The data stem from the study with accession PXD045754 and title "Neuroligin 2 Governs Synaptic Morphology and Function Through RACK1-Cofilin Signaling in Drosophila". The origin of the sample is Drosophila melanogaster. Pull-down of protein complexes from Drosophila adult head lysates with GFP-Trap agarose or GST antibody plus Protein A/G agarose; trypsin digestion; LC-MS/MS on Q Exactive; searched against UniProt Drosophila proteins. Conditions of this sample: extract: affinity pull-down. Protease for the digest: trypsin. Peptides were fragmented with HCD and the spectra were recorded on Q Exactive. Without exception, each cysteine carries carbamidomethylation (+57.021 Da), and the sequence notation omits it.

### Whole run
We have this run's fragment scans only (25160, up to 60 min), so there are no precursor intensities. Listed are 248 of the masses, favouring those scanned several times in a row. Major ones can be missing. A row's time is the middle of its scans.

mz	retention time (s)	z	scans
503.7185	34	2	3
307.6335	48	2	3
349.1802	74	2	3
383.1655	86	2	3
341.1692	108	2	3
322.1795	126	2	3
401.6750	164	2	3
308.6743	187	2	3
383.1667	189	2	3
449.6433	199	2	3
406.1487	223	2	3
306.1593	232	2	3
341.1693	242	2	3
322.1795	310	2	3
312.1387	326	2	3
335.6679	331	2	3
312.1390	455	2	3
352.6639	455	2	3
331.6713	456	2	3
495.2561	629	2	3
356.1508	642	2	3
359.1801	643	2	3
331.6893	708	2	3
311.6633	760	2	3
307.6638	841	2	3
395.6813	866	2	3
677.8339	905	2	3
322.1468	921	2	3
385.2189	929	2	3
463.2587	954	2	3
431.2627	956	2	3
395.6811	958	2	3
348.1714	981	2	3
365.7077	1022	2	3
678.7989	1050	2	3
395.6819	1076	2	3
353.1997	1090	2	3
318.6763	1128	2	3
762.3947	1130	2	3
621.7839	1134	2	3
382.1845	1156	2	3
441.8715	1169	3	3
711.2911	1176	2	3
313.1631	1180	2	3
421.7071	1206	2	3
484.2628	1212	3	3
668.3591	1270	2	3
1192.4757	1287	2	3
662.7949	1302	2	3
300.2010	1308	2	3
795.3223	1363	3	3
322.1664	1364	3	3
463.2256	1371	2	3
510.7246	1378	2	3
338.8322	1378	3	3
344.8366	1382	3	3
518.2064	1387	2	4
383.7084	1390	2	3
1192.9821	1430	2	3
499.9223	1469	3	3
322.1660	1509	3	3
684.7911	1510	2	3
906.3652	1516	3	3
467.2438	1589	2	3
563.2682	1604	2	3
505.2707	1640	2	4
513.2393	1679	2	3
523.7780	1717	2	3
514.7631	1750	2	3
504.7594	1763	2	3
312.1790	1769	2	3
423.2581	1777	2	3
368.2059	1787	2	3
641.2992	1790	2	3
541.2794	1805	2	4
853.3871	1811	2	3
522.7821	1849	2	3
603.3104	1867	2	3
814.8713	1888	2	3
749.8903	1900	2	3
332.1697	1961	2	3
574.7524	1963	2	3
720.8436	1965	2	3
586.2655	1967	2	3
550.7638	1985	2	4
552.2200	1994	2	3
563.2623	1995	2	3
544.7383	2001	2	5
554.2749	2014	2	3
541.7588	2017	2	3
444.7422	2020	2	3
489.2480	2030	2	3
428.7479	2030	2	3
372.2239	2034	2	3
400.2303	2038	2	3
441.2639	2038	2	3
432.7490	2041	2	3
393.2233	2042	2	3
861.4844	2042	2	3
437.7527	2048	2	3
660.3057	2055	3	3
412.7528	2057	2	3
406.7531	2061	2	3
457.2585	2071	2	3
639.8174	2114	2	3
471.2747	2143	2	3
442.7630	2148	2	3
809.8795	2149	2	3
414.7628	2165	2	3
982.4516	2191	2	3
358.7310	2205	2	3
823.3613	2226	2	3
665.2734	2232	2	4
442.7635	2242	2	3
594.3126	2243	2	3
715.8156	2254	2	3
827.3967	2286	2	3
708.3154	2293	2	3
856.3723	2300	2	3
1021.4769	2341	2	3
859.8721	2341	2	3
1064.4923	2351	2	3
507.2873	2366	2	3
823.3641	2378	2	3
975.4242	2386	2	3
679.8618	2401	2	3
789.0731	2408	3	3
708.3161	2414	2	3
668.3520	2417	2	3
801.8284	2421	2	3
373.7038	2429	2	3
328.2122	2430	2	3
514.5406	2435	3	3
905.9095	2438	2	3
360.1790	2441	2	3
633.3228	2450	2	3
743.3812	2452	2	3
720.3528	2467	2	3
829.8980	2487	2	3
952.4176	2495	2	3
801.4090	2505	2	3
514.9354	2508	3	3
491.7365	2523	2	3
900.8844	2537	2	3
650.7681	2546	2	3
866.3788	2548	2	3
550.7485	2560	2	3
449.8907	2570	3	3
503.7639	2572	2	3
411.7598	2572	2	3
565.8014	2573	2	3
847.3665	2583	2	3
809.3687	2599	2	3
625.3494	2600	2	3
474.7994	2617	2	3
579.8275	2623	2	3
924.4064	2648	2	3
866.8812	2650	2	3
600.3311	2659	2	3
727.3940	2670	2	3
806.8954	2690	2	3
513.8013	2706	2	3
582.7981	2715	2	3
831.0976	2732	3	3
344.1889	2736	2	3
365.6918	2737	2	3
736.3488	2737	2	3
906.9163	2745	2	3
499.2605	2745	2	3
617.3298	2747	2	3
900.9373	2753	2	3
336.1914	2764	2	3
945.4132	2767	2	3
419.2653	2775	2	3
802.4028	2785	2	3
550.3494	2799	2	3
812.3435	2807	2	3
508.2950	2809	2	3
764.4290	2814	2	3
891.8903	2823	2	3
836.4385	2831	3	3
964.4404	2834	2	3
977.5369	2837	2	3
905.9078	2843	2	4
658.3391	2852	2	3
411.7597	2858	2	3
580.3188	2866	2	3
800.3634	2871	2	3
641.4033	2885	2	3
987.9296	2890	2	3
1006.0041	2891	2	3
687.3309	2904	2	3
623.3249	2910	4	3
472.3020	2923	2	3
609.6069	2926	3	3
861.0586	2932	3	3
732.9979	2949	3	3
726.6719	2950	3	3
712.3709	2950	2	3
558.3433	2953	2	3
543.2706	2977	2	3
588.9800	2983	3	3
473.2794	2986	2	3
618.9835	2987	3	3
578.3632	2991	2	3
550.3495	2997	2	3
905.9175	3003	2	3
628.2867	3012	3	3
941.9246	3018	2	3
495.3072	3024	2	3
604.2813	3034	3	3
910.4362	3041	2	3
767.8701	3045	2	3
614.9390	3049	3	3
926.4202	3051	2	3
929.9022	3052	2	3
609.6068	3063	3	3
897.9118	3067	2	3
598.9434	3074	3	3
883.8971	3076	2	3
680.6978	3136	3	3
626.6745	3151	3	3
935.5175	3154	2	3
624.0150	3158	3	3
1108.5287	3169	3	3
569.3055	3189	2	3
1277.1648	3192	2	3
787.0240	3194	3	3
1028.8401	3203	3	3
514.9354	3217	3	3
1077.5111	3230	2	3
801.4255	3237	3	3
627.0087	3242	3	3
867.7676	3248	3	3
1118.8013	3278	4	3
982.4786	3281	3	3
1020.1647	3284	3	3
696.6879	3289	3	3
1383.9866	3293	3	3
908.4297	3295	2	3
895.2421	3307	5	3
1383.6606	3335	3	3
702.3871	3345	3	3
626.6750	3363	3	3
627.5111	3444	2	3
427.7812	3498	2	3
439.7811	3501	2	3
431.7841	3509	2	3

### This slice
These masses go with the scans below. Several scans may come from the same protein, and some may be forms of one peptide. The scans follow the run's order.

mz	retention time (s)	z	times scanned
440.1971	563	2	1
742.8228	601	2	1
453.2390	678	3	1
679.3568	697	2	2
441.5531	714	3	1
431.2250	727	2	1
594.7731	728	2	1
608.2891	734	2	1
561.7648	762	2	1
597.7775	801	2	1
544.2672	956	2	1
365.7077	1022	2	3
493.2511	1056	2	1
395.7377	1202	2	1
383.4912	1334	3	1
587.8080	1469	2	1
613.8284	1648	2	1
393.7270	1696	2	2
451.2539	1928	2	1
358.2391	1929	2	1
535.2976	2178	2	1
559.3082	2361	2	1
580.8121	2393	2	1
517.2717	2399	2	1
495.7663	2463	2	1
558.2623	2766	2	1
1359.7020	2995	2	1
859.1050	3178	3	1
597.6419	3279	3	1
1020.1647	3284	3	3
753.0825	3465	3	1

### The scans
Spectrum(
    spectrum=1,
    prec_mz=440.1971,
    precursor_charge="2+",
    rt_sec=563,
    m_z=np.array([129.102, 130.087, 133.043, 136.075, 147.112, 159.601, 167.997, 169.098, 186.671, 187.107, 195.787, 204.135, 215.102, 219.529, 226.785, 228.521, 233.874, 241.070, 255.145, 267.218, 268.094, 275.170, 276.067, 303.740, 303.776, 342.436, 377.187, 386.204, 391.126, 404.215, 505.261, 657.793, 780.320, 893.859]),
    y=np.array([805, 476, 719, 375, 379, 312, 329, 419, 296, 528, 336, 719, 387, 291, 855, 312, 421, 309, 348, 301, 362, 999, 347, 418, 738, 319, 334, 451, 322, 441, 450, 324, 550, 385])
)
Best hit: VDCTEAGK 99%
From: Protein disulfide-isomerase (Q9TWZ1)
Labelled peaks: 147.112: y1 | 204.135: y2 | 275.170: y3 | 404.215: y4 | 505.261: y5 | 780.320: y7 | 215.102: b2 | 129.102: y1-H2O | 130.087: y1-NH3 | 386.204: y4-H2O | 187.107: a2 | 391.126: int CTE | 133.043: immonium C(cam)

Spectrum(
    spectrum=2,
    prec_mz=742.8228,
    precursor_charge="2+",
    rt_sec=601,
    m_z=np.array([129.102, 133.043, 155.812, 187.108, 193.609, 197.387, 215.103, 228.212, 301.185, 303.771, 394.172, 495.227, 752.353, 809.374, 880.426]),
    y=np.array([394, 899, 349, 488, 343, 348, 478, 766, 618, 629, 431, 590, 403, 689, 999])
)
Relative to scan 1, the neutral mass is about 605.25 Da heavier. Shared peaks include that scan's b2. Moved by the same mass: that scan's y1 to 752.353 (y6 here), y2 to 809.374 (y7 here), y3 to 880.426 (y8 here).
Best hit: VDCTEAGKETCSK 99%
From: Protein disulfide-isomerase (Q9TWZ1)
Labelled peaks: 394.172: y3 | 495.227: y4 | 752.353: y6 | 809.374: y7 | 880.426: y8 | 215.103: b2 | 129.102: y1-H2O | 187.108: a2 | 133.043: immonium C(cam)

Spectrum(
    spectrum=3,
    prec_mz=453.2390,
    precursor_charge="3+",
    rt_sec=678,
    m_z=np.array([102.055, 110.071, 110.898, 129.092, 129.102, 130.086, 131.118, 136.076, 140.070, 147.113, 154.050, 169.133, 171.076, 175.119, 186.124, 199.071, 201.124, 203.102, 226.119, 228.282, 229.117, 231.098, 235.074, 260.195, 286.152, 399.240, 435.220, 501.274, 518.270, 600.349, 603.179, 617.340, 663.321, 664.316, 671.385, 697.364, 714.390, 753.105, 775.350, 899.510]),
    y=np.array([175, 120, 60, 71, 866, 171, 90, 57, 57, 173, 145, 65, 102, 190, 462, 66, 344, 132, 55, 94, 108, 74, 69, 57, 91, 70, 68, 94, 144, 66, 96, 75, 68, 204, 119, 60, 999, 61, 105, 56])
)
Best hit: VETEGKPVTNQR 99%
From: Bleomycin hydrolase (Dmel\CG1440, X2JEJ0)
Labelled peaks: 175.119: y1 | 518.270: y4 | 617.340: y5 | 714.390: y6 | 899.510: y8 | 229.117: b2 | 286.152: y2-NH3 | 697.364: y6-NH3 | 201.124: a2 | 102.055: immonium E

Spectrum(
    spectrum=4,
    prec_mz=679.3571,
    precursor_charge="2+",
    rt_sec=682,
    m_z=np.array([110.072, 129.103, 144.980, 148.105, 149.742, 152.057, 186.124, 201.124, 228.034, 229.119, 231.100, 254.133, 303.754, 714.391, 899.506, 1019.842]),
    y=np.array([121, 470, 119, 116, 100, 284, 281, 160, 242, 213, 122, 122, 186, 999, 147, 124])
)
Same neutral mass as scan 3, at another charge and at about the same time. The peaks in common include scan 3's b2, y6 and y8.
Best hit: VETEGKPVTNQR 90%
From: Bleomycin hydrolase (Dmel\CG1440, X2JEJ0)
Labelled peaks: 714.391: y6 | 899.506: y8 | 229.119: b2 | 201.124: a2

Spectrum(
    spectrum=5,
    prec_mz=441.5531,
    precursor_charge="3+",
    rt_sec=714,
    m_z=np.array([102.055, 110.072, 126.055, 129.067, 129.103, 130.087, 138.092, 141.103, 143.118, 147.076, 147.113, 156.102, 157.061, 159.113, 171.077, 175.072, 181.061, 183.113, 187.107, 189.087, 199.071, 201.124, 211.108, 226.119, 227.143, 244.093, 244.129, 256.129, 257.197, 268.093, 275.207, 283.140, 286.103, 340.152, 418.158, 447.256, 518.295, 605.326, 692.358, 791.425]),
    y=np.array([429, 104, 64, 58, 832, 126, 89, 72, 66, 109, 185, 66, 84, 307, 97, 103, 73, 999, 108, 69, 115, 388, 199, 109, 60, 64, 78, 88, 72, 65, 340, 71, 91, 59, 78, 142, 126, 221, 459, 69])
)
Best hit: EVESSVSSAGDKK 99%
From: Proline dehydrogenase 1, mitochondrial (slgA, Q04499)
Labelled peaks: 147.113: y1 | 275.207: y2 | 447.256: y4 | 518.295: y5 | 605.326: y6 | 692.358: y7 | 791.425: y8 | 129.103: y1-H2O | 130.087: y1-NH3 | 257.197: y2-H2O | 187.107: y3-NH3 2+ | 211.108: b2-H2O | 340.152: b3-H2O | 102.055: a1 | 201.124: a2 | 129.067: int AG | 147.076: int SS-CO | 157.061: int SS-H2O | 175.072: int SS | 244.093: int AGD | 244.129: int DK

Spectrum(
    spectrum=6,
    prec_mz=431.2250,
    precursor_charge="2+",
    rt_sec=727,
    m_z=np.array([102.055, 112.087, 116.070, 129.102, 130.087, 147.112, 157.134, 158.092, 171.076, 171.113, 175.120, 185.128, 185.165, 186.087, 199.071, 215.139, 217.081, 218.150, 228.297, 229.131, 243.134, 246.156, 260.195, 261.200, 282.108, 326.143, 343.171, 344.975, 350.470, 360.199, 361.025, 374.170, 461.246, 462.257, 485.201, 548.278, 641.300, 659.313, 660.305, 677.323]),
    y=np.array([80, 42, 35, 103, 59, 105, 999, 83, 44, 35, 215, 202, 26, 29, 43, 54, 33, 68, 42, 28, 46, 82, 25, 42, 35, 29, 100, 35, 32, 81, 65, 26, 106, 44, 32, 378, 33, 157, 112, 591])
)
Best hit: ALESTNAR 99%
From: Large ribosomal subunit protein eL30 (B5RIJ9)
Labelled peaks: 175.120: y1 | 246.156: y2 | 360.199: y3 | 461.246: y4 | 548.278: y5 | 677.323: y6 | 185.128: b2 | 158.092: y1-NH3 | 229.131: y2-NH3 | 343.171: y3-NH3 | 659.313: y6-H2O | 157.134: a2 | 186.087: int NA | 199.071: int ES-H2O | 215.139: int LE-CO | 217.081: int ES | 243.134: int LE | 102.055: immonium E | 112.087: immonium R-NH3

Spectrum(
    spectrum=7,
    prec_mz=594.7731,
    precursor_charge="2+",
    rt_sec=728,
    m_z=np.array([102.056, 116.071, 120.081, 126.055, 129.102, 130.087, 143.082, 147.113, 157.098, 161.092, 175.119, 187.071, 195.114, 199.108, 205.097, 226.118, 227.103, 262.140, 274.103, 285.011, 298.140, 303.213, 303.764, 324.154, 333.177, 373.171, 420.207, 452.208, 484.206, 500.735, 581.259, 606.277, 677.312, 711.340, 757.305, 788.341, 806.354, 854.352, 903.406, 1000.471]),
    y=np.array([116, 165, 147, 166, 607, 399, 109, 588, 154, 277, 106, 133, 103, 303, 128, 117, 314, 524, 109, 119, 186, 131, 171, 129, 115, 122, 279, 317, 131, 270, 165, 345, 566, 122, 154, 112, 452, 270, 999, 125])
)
Best hit: TSPPEAGESADK 99%
From: Tripeptidyl-peptidase 2 (TppII, Q9V6K1)
Labelled peaks: 147.113: y1 | 262.140: y2 | 333.177: y3 | 420.207: y4 | 606.277: y6 | 677.312: y7 | 806.354: y8 | 903.406: y9 | 452.208: y9 2+ | 500.735: y10 2+ | 129.102: y1-H2O | 130.087: y1-NH3 | 788.341: y8-H2O | 161.092: a2 | 187.071: int GE | 195.114: int PP | 199.108: int PE-CO | 227.103: int PE | 274.103: int GES | 298.140: int PEA | 324.154: int PPE | 484.206: int PEAGE | 581.259: int PPEAGE | 102.056: immonium E

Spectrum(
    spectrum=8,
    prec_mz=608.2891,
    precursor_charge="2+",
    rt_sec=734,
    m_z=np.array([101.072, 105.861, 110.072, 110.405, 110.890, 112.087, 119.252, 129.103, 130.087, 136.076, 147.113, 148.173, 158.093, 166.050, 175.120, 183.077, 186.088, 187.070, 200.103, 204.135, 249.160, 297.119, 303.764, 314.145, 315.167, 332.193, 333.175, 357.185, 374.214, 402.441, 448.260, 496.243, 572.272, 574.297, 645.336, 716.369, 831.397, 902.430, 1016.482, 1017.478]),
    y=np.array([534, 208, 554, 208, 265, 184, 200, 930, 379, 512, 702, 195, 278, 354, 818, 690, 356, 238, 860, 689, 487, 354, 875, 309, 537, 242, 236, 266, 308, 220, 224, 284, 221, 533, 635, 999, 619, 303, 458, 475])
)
Best hit: AQNADAAAEQAR 99%
From: Junctophilin (jp, Q966S5)
Labelled peaks: 175.120: y1 | 374.214: y3 | 574.297: y5 | 645.336: y6 | 716.369: y7 | 831.397: y8 | 902.430: y9 | 1016.482: y10 | 200.103: b2 | 314.145: b3 | 158.093: y1-NH3 | 357.185: y3-NH3 | 183.077: b2-NH3 | 297.119: b3-NH3 | 186.088: int NA | 187.070: int AD | 101.072: immonium Q | 112.087: immonium R-NH3 | 1017.478: y10 isotope

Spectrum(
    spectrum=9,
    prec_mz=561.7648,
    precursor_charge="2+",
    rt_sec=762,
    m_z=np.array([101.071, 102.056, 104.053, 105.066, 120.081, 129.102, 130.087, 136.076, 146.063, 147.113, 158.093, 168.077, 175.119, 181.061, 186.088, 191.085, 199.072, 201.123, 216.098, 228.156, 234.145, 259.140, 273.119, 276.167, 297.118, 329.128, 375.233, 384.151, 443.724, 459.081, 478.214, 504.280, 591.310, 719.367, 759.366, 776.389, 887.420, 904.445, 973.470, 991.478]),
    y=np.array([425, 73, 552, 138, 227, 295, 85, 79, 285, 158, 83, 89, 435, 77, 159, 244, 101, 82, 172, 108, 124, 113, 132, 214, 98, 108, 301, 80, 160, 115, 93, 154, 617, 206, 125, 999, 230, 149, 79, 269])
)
Best hit: MSQGQSEVTR 99%
From: Calcium-binding protein (Scp2, O16158)
Labelled peaks: 175.119: y1 | 276.167: y2 | 375.233: y3 | 504.280: y4 | 591.310: y5 | 719.367: y6 | 776.389: y7 | 904.445: y8 | 991.478: y9 | 158.093: y1-NH3 | 259.140: y2-NH3 | 759.366: y7-NH3 | 887.420: y8-NH3 | 443.724: y8-H2O 2+ | 973.470: y9-H2O | 329.128: b3-H2O | 191.085: a2 | 186.088: int QG | 201.123: int VT | 216.098: int SQ | 273.119: int SQG | 101.071: immonium Q | 102.056: immonium E | 104.053: immonium M

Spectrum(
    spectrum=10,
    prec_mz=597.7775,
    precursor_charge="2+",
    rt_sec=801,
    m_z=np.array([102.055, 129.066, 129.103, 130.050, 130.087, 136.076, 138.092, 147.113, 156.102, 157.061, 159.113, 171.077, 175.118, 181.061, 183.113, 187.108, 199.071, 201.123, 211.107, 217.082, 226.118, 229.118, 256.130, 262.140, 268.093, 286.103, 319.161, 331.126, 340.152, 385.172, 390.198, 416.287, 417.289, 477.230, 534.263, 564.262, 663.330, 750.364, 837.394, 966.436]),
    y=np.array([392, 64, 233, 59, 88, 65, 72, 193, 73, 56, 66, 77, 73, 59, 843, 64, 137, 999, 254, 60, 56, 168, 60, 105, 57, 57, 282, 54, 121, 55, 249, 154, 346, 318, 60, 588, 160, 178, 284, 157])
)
Against scan 5, the neutral mass is about 128.10 Da lighter. The peaks in common include scan 5's y1. Moved by the same mass: that scan's y4 to 319.161 (y3 here), y5 to 390.198 (y4 here), y6 to 477.230 (y5 here), y7 to 564.262 (y6 here), y8 to 663.330 (y7 here).
Best hit: EVESSVSSAGDK 99%
From: Proline dehydrogenase 1, mitochondrial (slgA, Q04499)
Labelled peaks: 147.113: y1 | 262.140: y2 | 319.161: y3 | 390.198: y4 | 477.230: y5 | 564.262: y6 | 663.330: y7 | 750.364: y8 | 837.394: y9 | 966.436: y10 | 229.118: b2 | 129.103: y1-H2O | 130.087: y1-NH3 | 211.107: b2-H2O | 340.152: b3-H2O | 102.055: a1 | 201.123: a2 | 129.066: int AG | 159.113: int SV-CO | 187.108: int SV | 199.071: int ES-H2O | 217.082: int ES | 331.126: int SAGD

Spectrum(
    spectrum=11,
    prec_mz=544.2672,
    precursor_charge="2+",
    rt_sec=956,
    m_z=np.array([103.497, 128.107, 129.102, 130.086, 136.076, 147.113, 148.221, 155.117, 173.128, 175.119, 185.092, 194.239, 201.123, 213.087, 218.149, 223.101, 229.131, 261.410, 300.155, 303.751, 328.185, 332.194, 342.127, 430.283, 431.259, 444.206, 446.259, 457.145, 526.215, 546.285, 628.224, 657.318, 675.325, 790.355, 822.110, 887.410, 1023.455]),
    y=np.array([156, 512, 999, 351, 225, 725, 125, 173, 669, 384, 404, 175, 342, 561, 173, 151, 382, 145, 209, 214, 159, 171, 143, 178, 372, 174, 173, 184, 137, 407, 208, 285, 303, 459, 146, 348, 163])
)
Best hit: VTPDEN(+0.98)GNIK 98%
From: Tripeptidyl-peptidase 2 (TppII, Q9V6K1)
Labelled peaks: 147.113: y1 | 431.259: y4 | 546.285: y5 | 675.325: y6 | 790.355: y7 | 887.410: y8 | 444.206: y8 2+ | 201.123: b2 | 129.102: y1-H2O | 130.086: y1-NH3 | 657.318: y6-H2O | 173.128: a2 | 185.092: int PD-CO | 213.087: int PD | 342.127: int PDE

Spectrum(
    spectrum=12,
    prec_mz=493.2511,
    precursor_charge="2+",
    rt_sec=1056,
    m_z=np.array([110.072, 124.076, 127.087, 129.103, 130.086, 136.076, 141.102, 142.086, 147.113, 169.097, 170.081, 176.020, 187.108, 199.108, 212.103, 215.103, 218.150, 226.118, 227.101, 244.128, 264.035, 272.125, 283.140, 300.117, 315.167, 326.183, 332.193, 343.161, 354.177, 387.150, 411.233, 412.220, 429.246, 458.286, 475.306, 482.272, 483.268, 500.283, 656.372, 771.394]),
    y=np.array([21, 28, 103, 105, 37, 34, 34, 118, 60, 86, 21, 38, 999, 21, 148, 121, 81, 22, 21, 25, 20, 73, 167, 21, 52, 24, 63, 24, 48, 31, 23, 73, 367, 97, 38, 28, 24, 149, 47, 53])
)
Best hit: DVDGVAPNAK 99%
From: Tripeptidyl-peptidase 2 (TppII, Q9V6K1)
Labelled peaks: 147.113: y1 | 218.150: y2 | 332.193: y3 | 429.246: y4 | 500.283: y5 | 656.372: y7 | 771.394: y8 | 215.103: b2 | 387.150: b4 | 129.103: y1-H2O | 130.086: y1-NH3 | 315.167: y3-NH3 | 411.233: y4-H2O | 412.220: y4-NH3 | 187.108: a2 | 141.102: int AP-CO | 169.097: int AP | 212.103: int PN | 272.125: int VDG | 283.140: int APN | 343.161: int DGVA | 354.177: int APNA

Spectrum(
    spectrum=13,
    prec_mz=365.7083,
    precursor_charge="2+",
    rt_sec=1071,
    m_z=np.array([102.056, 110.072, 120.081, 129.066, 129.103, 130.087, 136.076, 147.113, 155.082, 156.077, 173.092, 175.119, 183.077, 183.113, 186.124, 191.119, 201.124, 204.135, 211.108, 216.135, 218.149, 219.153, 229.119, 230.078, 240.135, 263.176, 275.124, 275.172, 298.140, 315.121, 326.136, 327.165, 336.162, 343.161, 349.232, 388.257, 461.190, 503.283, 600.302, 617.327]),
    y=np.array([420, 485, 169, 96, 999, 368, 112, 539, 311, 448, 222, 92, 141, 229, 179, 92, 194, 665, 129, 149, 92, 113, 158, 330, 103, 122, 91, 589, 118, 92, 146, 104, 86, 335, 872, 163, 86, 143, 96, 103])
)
Best hit: LNDLAGK 99%
From: Prohibitin (Phb2, A8DYI6)
Labelled peaks: 147.113: y1 | 204.135: y2 | 275.172: y3 | 388.257: y4 | 503.283: y5 | 617.327: y6 | 343.161: b3 | 129.103: y1-H2O | 130.087: y1-NH3 | 186.124: y2-H2O | 600.302: y6-NH3 | 211.108: b2-NH3 | 326.136: b3-NH3

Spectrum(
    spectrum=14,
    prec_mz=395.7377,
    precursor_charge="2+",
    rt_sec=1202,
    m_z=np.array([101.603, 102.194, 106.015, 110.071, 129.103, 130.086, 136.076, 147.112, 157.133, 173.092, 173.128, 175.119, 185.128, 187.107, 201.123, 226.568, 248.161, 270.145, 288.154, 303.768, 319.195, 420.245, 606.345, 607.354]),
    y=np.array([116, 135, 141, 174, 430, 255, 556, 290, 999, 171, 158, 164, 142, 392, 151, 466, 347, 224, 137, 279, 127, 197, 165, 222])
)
Best hit: AISVTATK 99%
From: Tripeptidyl-peptidase 2 (TppII, Q9V6K1)
Labelled peaks: 147.112: y1 | 248.161: y2 | 319.195: y3 | 420.245: y4 | 606.345: y6 | 185.128: b2 | 129.103: y1-H2O | 130.086: y1-NH3 | 157.133: a2 | 270.145: int SVT-H2O | 288.154: int SVT

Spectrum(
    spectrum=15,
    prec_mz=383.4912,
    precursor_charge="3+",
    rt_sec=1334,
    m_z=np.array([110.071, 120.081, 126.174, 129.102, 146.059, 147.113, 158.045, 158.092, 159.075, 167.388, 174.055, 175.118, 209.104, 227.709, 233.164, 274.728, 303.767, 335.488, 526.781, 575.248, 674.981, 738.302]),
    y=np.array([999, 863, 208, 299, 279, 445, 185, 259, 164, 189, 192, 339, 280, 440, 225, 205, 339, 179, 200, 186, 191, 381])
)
Best hit: no confident match

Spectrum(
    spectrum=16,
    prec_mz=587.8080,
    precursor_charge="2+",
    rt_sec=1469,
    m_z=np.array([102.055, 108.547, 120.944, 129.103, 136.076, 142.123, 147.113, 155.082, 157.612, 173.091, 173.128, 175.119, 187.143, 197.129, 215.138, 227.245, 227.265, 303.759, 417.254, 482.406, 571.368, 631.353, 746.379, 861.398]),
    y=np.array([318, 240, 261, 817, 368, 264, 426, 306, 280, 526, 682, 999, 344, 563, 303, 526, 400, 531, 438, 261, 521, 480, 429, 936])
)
Best hit: LTVDDVDNKR 99%
From: Laminin subunit alpha (LanA, Q00174)
Labelled peaks: 175.119: y1 | 417.254: y3 | 631.353: y5 | 746.379: y6 | 861.398: y7 | 215.138: b2 | 197.129: b2-H2O | 187.143: a2

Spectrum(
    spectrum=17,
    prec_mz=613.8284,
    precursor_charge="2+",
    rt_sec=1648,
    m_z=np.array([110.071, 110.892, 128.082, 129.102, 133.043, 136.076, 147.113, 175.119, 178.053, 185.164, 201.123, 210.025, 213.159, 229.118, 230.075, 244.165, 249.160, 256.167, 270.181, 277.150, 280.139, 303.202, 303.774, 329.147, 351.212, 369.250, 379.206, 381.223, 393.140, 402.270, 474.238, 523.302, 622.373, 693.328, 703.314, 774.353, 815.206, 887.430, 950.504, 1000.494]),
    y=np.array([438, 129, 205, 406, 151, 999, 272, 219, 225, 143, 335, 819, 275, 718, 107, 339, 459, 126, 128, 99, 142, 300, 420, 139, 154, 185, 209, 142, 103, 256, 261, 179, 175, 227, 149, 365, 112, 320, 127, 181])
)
Best hit: IYNDVVAAHPK 99%
From: Tripeptidyl-peptidase 2 (TppII, Q9V6K1)
Labelled peaks: 147.113: y1 | 244.165: y2 | 381.223: y3 | 523.302: y5 | 622.373: y6 | 950.504: y9 | 277.150: b2 | 129.102: y1-H2O | 249.160: a2 | 270.181: int VVA | 280.139: int AAH | 329.147: int NDV | 379.206: int VAAH | 393.140: int YND | 110.071: immonium H | 136.076: immonium Y

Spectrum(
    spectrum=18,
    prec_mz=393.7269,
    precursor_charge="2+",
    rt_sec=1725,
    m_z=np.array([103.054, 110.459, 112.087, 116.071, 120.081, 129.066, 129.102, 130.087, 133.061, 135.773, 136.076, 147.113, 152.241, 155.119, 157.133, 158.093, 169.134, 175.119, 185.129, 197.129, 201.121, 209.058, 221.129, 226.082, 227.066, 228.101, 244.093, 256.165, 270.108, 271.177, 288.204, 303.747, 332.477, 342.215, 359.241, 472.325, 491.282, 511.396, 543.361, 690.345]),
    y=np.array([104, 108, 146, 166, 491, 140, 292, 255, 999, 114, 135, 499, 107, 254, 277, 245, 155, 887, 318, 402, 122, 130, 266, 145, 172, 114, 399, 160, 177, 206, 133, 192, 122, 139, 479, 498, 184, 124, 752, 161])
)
Best hit: DQAIALR 90% / DQALAIR 10%
I/L variants: identical fragment masses.
From: General odorant-binding protein 56d (Obp56d, Q8SY61) (or a close relative)
Labelled peaks (first sequence): 175.119: y1 | 288.204: y2 | 359.241: y3 | 472.325: y4 | 543.361: y5 | 244.093: b2 | 158.093: y1-NH3 | 271.177: y2-NH3 | 342.215: y3-NH3 | 226.082: b2-H2O | 227.066: b2-NH3 | 256.165: int AIA | 112.087: immonium R-NH3

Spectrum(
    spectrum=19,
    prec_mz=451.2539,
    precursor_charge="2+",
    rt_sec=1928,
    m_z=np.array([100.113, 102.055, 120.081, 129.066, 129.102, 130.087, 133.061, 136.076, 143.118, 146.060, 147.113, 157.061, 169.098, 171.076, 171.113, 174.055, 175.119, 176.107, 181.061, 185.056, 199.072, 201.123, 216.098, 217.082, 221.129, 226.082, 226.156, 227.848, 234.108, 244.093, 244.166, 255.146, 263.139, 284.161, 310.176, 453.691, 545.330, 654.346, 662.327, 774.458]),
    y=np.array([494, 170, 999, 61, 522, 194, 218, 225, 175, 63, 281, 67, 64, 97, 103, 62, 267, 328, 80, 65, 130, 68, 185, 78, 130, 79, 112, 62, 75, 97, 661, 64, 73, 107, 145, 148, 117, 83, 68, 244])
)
Best hit: NELSTLPK 98%
From: Ornithine aminotransferase, mitochondrial (Oat, Q9VW26)
Labelled peaks: 147.113: y1 | 244.166: y2 | 545.330: y5 | 244.093: b2 | 129.102: y1-H2O | 130.087: y1-NH3 | 226.156: y2-H2O | 226.082: b2-H2O | 216.098: a2 | 102.055: immonium E

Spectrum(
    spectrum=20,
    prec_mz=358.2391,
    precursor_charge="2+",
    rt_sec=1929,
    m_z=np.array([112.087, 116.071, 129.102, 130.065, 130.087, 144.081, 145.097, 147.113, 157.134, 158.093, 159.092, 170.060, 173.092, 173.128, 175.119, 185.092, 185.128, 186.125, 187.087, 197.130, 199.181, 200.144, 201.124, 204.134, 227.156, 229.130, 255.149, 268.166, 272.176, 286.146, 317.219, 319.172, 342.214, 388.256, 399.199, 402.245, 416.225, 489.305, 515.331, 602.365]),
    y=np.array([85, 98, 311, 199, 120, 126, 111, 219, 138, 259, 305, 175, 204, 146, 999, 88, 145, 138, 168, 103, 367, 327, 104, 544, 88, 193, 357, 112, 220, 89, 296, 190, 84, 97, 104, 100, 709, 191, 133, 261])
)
Best hit: IITALGK 90%
From: MIP06432p1 (Dmel\CG34325, Q9VXC1)
Labelled peaks: 147.113: y1 | 204.134: y2 | 317.219: y3 | 388.256: y4 | 489.305: y5 | 129.102: y1-H2O | 130.087: y1-NH3 | 186.125: y2-H2O | 199.181: a2

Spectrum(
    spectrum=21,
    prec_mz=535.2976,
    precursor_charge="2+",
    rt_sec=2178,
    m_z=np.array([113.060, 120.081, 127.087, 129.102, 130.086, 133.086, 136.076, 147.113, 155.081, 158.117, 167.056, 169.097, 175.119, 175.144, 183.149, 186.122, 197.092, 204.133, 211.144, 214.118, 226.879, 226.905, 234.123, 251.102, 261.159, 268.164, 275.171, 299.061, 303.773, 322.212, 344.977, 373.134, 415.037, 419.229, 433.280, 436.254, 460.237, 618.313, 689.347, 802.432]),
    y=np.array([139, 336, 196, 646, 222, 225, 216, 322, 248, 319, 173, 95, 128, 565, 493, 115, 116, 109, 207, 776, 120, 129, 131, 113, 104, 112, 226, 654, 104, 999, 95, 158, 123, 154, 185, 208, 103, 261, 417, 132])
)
Best hit: LGPLAGEDAVK 90%
From: General odorant-binding protein 56d (Obp56d, Q8SY61)
Labelled peaks: 147.113: y1 | 618.313: y6 | 689.347: y7 | 802.432: y8 | 268.164: b3 | 129.102: y1-H2O | 130.086: y1-NH3

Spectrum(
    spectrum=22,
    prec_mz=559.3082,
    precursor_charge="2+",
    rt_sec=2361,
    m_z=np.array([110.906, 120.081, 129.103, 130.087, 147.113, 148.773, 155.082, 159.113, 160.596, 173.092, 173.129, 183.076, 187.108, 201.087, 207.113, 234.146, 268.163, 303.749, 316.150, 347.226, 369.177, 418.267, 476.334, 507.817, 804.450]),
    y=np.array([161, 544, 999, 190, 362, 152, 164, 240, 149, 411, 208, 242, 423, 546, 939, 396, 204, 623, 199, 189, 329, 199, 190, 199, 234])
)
Best hit: EAIASVEALSK 95%
From: Laminin subunit alpha (LanA, Q00174)
Labelled peaks: 147.113: y1 | 234.146: y2 | 347.226: y3 | 418.267: y4 | 804.450: y8 | 201.087: b2 | 129.103: y1-H2O | 130.087: y1-NH3 | 183.076: b2-H2O | 173.092: a2 | 316.150: int SVE

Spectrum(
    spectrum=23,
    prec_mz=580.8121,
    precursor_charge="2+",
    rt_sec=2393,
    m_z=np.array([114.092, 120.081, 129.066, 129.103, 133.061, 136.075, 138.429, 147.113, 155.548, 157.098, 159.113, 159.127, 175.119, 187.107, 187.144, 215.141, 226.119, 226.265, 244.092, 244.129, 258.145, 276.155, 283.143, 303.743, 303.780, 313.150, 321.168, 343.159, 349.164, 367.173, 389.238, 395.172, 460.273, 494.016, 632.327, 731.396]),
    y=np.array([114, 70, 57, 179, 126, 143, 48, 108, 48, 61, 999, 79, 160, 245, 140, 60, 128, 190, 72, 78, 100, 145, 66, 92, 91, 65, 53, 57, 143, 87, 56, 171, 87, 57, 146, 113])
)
Best hit: SVGSVVGDAIEK 99%
From: Uncharacterized protein, isoform C (Dmel\CG14445, X2JAM0)
Labelled peaks: 147.113: y1 | 276.155: y2 | 389.238: y3 | 460.273: y4 | 632.327: y6 | 731.396: y7 | 187.107: b2 | 244.129: b3 | 129.103: y1-H2O | 258.145: y2-H2O | 226.119: b3-H2O | 313.150: b4-H2O | 159.113: a2 | 157.098: int VG | 244.092: int GDA | 343.159: int VGDA

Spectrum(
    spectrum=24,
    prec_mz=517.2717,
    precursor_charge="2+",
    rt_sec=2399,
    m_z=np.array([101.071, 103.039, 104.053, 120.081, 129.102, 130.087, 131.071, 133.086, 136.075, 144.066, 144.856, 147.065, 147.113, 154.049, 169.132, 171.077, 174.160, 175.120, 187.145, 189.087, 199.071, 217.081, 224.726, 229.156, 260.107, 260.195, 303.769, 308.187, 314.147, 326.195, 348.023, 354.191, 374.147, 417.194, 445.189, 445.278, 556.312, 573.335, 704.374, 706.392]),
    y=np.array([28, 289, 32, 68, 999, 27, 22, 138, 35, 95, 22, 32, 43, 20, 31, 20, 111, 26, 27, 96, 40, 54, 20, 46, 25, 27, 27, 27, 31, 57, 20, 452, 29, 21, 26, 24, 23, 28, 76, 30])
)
Best hit: DTIMQNALK 90%
From: G protein alpha q subunit (Galphaq, P23625)
Labelled peaks: 147.113: y1 | 260.195: y2 | 445.278: y4 | 573.335: y5 | 704.374: y6 | 217.081: b2 | 129.102: y1-H2O | 130.087: y1-NH3 | 556.312: y5-NH3 | 199.071: b2-H2O | 189.087: a2 | 101.071: immonium Q | 104.053: immonium M

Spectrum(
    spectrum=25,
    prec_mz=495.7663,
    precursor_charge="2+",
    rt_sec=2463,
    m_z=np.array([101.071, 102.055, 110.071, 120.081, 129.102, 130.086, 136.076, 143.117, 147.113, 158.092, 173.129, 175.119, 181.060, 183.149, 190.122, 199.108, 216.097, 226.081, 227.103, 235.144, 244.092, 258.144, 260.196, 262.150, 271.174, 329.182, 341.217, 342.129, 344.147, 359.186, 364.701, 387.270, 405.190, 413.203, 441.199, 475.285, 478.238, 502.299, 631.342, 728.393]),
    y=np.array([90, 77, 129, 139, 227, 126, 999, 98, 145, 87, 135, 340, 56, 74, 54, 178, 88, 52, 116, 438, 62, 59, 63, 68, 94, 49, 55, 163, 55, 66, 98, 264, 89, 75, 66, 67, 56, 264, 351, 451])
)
Best hit: YVPEDVLR 99%
From: Bleomycin hydrolase (Dmel\CG1440, X2JEJ0)
Labelled peaks: 175.119: y1 | 387.270: y3 | 502.299: y4 | 631.342: y5 | 728.393: y6 | 364.701: y6 2+ | 158.092: y1-NH3 | 271.174: y2-NH3 | 235.144: a2 | 199.108: int PE-CO | 227.103: int PE | 342.129: int PED | 344.147: int EDV | 441.199: int VPED | 102.055: immonium E | 136.076: immonium Y

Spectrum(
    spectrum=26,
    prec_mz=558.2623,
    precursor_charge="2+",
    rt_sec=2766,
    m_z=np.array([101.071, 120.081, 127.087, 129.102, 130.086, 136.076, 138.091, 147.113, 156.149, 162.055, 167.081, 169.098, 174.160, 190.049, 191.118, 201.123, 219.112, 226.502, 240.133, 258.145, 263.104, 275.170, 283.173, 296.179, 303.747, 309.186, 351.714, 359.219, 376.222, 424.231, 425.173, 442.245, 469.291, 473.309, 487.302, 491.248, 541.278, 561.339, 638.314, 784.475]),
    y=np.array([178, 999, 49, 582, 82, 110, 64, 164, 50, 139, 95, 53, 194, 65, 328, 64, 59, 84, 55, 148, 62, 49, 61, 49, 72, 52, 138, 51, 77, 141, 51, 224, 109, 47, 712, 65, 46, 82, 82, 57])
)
Best hit: AFQMFDTQK 99%
From: GEO07854p1 (TpnC25D, Q9VMT2)
Labelled peaks: 147.113: y1 | 275.170: y2 | 376.222: y3 | 491.248: y4 | 638.314: y5 | 219.112: b2 | 129.102: y1-H2O | 130.086: y1-NH3 | 258.145: y2-NH3 | 191.118: a2 | 101.071: immonium Q | 120.081: immonium F

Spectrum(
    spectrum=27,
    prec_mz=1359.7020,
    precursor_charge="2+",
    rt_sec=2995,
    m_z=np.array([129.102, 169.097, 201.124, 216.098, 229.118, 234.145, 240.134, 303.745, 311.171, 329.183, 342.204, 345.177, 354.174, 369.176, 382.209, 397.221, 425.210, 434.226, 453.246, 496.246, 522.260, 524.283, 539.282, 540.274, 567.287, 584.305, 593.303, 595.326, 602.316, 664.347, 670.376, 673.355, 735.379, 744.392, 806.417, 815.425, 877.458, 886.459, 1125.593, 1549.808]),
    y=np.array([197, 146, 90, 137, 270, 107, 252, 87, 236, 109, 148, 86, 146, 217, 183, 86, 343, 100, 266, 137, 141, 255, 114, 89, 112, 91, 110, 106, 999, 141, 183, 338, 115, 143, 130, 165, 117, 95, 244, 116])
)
Best hit: DLITNIGSGVGAAPAGGAAPAAAAAAPAAESK 90%
From: Large ribosomal subunit protein P1 (RpLP1, P08570)
Labelled peaks: 234.145: y2 | 434.226: y4 | 602.316: y6 | 673.355: y7 | 744.392: y8 | 815.425: y9 | 886.459: y10 | 1125.593: y13 | 1549.808: y19 | 229.118: b2 | 342.204: b3 | 670.376: b6 | 129.102: y1-H2O | 345.177: y3-H2O | 584.305: y6-H2O | 539.282: b5-H2O | 540.274: b5-NH3 | 201.124: a2 | 169.097: int AP | 216.098: int TN | 240.134: int AAP | 311.171: int AAPA | 329.183: int ITN | 369.176: int PAAE | 382.209: int PAAAA | 453.246: int PAAAAA

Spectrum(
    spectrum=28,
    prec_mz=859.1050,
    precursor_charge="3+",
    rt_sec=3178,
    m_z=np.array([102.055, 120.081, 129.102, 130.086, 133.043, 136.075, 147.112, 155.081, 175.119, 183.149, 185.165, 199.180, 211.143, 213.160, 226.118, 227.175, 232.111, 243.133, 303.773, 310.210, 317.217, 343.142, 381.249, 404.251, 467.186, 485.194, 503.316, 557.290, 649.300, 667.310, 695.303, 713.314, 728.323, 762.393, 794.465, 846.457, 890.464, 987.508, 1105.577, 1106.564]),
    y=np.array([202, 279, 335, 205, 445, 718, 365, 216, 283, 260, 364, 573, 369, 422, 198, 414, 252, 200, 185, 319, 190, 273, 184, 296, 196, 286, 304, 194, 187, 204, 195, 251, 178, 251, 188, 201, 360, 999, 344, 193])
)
Best hit: LLEEPLVAAYCVTEPGAGSDVSGIK 90%
From: Medium-chain specific acyl-CoA dehydrogenase, mitochondrial (Mcad, Q9VSA3)
Labelled peaks: 147.112: y1 | 317.217: y3 | 404.251: y4 | 503.316: y5 | 762.393: y8 | 890.464: y10 | 987.508: y11 | 227.175: b2 | 794.465: b7 | 129.102: y1-H2O | 130.086: y1-NH3 | 199.180: a2 | 155.081: int PG | 183.149: int PL-CO | 185.165: int LV-CO | 211.143: int PL | 213.160: int LV | 226.118: int PGA | 243.133: int LE | 310.210: int PLV | 381.249: int PLVA | 485.194: int PGAGSD | 102.055: immonium E | 133.043: immonium C(cam) | 136.075: immonium Y

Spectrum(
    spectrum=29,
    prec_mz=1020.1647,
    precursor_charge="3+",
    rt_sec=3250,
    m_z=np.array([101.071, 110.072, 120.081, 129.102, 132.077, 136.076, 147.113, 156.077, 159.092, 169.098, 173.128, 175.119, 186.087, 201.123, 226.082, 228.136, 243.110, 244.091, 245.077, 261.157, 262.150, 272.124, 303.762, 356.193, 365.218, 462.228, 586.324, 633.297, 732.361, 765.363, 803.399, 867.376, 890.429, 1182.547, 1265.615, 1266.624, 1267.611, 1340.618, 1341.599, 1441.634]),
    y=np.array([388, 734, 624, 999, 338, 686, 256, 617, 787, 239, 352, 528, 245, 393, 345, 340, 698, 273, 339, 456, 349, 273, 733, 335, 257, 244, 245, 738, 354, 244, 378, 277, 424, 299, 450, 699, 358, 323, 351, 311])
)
Best hit: not identified

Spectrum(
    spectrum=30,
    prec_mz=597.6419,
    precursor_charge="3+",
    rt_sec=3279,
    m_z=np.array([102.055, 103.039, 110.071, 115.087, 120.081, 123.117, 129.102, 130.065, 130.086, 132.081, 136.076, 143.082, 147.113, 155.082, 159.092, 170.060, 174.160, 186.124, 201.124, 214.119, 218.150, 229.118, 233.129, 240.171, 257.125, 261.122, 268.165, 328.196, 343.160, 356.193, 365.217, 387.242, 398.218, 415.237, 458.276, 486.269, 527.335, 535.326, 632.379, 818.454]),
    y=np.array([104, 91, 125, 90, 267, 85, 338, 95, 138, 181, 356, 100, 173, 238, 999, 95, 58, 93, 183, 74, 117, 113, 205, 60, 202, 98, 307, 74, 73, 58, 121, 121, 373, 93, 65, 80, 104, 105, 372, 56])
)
Best hit: AANVEVEPYWPGLFAK 99%
From: Large ribosomal subunit protein P1 (RpLP1, P08570)
Labelled peaks: 147.113: y1 | 218.150: y2 | 365.217: y3 | 535.326: y5 | 268.165: y5 2+ | 632.379: y6 | 818.454: y7 | 143.082: b2 | 257.125: b3 | 356.193: b4 | 129.102: y1-H2O | 130.086: y1-NH3 | 201.124: y2-NH3 | 115.087: a2 | 328.196: a4 | 155.082: int PG | 186.124: int NV-CO | 214.119: int NV | 229.118: int VE | 233.129: int PY-CO | 261.122: int PY | 343.160: int NVE | 415.237: int PGLF | 486.269: int PGLFA | 102.055: immonium E | 120.081: immonium F | 136.076: immonium Y | 159.092: immonium W

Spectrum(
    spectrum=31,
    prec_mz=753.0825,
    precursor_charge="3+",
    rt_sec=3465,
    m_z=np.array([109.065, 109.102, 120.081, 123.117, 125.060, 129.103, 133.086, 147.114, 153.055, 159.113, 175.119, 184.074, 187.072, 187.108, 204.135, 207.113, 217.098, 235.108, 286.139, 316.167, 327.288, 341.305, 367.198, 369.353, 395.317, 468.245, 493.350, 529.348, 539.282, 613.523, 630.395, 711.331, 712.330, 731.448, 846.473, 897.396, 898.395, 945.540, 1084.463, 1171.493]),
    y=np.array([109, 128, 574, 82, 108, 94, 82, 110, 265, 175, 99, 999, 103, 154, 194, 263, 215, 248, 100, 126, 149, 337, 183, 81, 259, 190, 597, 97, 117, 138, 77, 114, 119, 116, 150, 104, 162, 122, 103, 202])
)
Best hit: not identified
Some peaks fit a peptide that may have been co-isolated: FSVSGEGEGDATYGK (2+), giving 147.114: y1 | 204.135: y2 | 235.108: b2 | 367.198: y3 | 468.245: y4 | 539.282: y5 | 711.331: y7 | 897.396: y9

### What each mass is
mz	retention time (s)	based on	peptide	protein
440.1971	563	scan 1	VDCTEAGK	Protein disulfide-isomerase (Q9TWZ1)
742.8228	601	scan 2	VDCTEAGKETCSK	Protein disulfide-isomerase (Q9TWZ1)
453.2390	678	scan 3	VETEGKPVTNQR	Bleomycin hydrolase (X2JEJ0)
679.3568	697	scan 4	VETEGKPVTNQR	Bleomycin hydrolase (X2JEJ0)
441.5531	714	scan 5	EVESSVSSAGDKK	slgA
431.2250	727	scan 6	ALESTNAR	Large ribosomal subunit protein eL30 (B5RIJ9)
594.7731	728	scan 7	TSPPEAGESADK	TppII
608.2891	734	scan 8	AQNADAAAEQAR	Junctophilin (Q966S5)
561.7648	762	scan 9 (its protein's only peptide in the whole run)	MSQGQSEVTR	Scp2 (rests on one peptide)
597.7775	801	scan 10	EVESSVSSAGDK	slgA
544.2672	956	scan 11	VTPDEN(+0.98)GNIK	TppII
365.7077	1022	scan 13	LNDLAGK	Phb2
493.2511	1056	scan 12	DVDGVAPNAK	TppII
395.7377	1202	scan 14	AISVTATK	TppII
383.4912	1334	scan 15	not assigned	-
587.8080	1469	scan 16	LTVDDVDNKR	LanA
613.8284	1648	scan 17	IYNDVVAAHPK	TppII
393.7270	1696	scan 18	DQAIALR	Obp56d (or a close relative)
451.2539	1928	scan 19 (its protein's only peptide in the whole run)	NELSTLPK	Oat (rests on one peptide)
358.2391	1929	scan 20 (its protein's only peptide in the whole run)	IITALGK	MIP06432p1 (Q9VXC1) (rests on one peptide)
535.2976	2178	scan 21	LGPLAGEDAVK	Obp56d
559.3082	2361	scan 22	EAIASVEALSK	LanA
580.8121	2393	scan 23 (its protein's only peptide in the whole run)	SVGSVVGDAIEK	Uncharacterized protein, isoform C (X2JAM0) (rests on one peptide)
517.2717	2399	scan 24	DTIMQNALK	Galphaq
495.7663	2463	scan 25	YVPEDVLR	Bleomycin hydrolase (X2JEJ0)
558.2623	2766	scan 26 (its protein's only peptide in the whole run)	AFQMFDTQK	TpnC25D (rests on one peptide)
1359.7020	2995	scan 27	DLITNIGSGVGAAPAGGAAPAAAAAAPAAESK	RpLP1
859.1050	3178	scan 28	LLEEPLVAAYCVTEPGAGSDVSGIK	Mcad
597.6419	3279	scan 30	AANVEVEPYWPGLFAK	RpLP1
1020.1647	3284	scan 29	not assigned	-
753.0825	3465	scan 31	not assigned	-

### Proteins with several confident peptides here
- Scans 1 and 2: 2 peptides of Protein disulfide-isomerase (Q9TWZ1). These scans cover residues 80-92 of its 489 residues.
- Scans 3, 4 and 25: 2 peptides of Bleomycin hydrolase (Dmel\CG1440, X2JEJ0). These scans cover residues 154-165 and 524-531 of its 551 residues.
- Scans 5 and 10: 2 peptides of Proline dehydrogenase 1, mitochondrial (slgA, Q04499). These scans cover residues 222-234 of its 681 residues.
- Scans 7, 11, 12, 14 and 17: 5 peptides of Tripeptidyl-peptidase 2 (TppII, Q9V6K1). These scans cover residues 170-179, 375-384, 581-588, 1216-1226 and 1257-1268 of its 1441 residues.
- Scans 16 and 22: 2 peptides of Laminin subunit alpha (LanA, Q00174). These scans cover residues 2232-2242 and 3148-3157 of its 3712 residues.
- Scans 18 and 21: 2 peptides of General odorant-binding protein 56d (Obp56d, Q8SY61). These scans cover residues 44-50 and 89-99 of its 131 residues. 1 of the peptides could also come from a close relative.
- Scans 27 and 30: 2 peptides of Large ribosomal subunit protein P1 (RpLP1, P08570). These scans cover residues 34-49 and 58-89 of its 112 residues.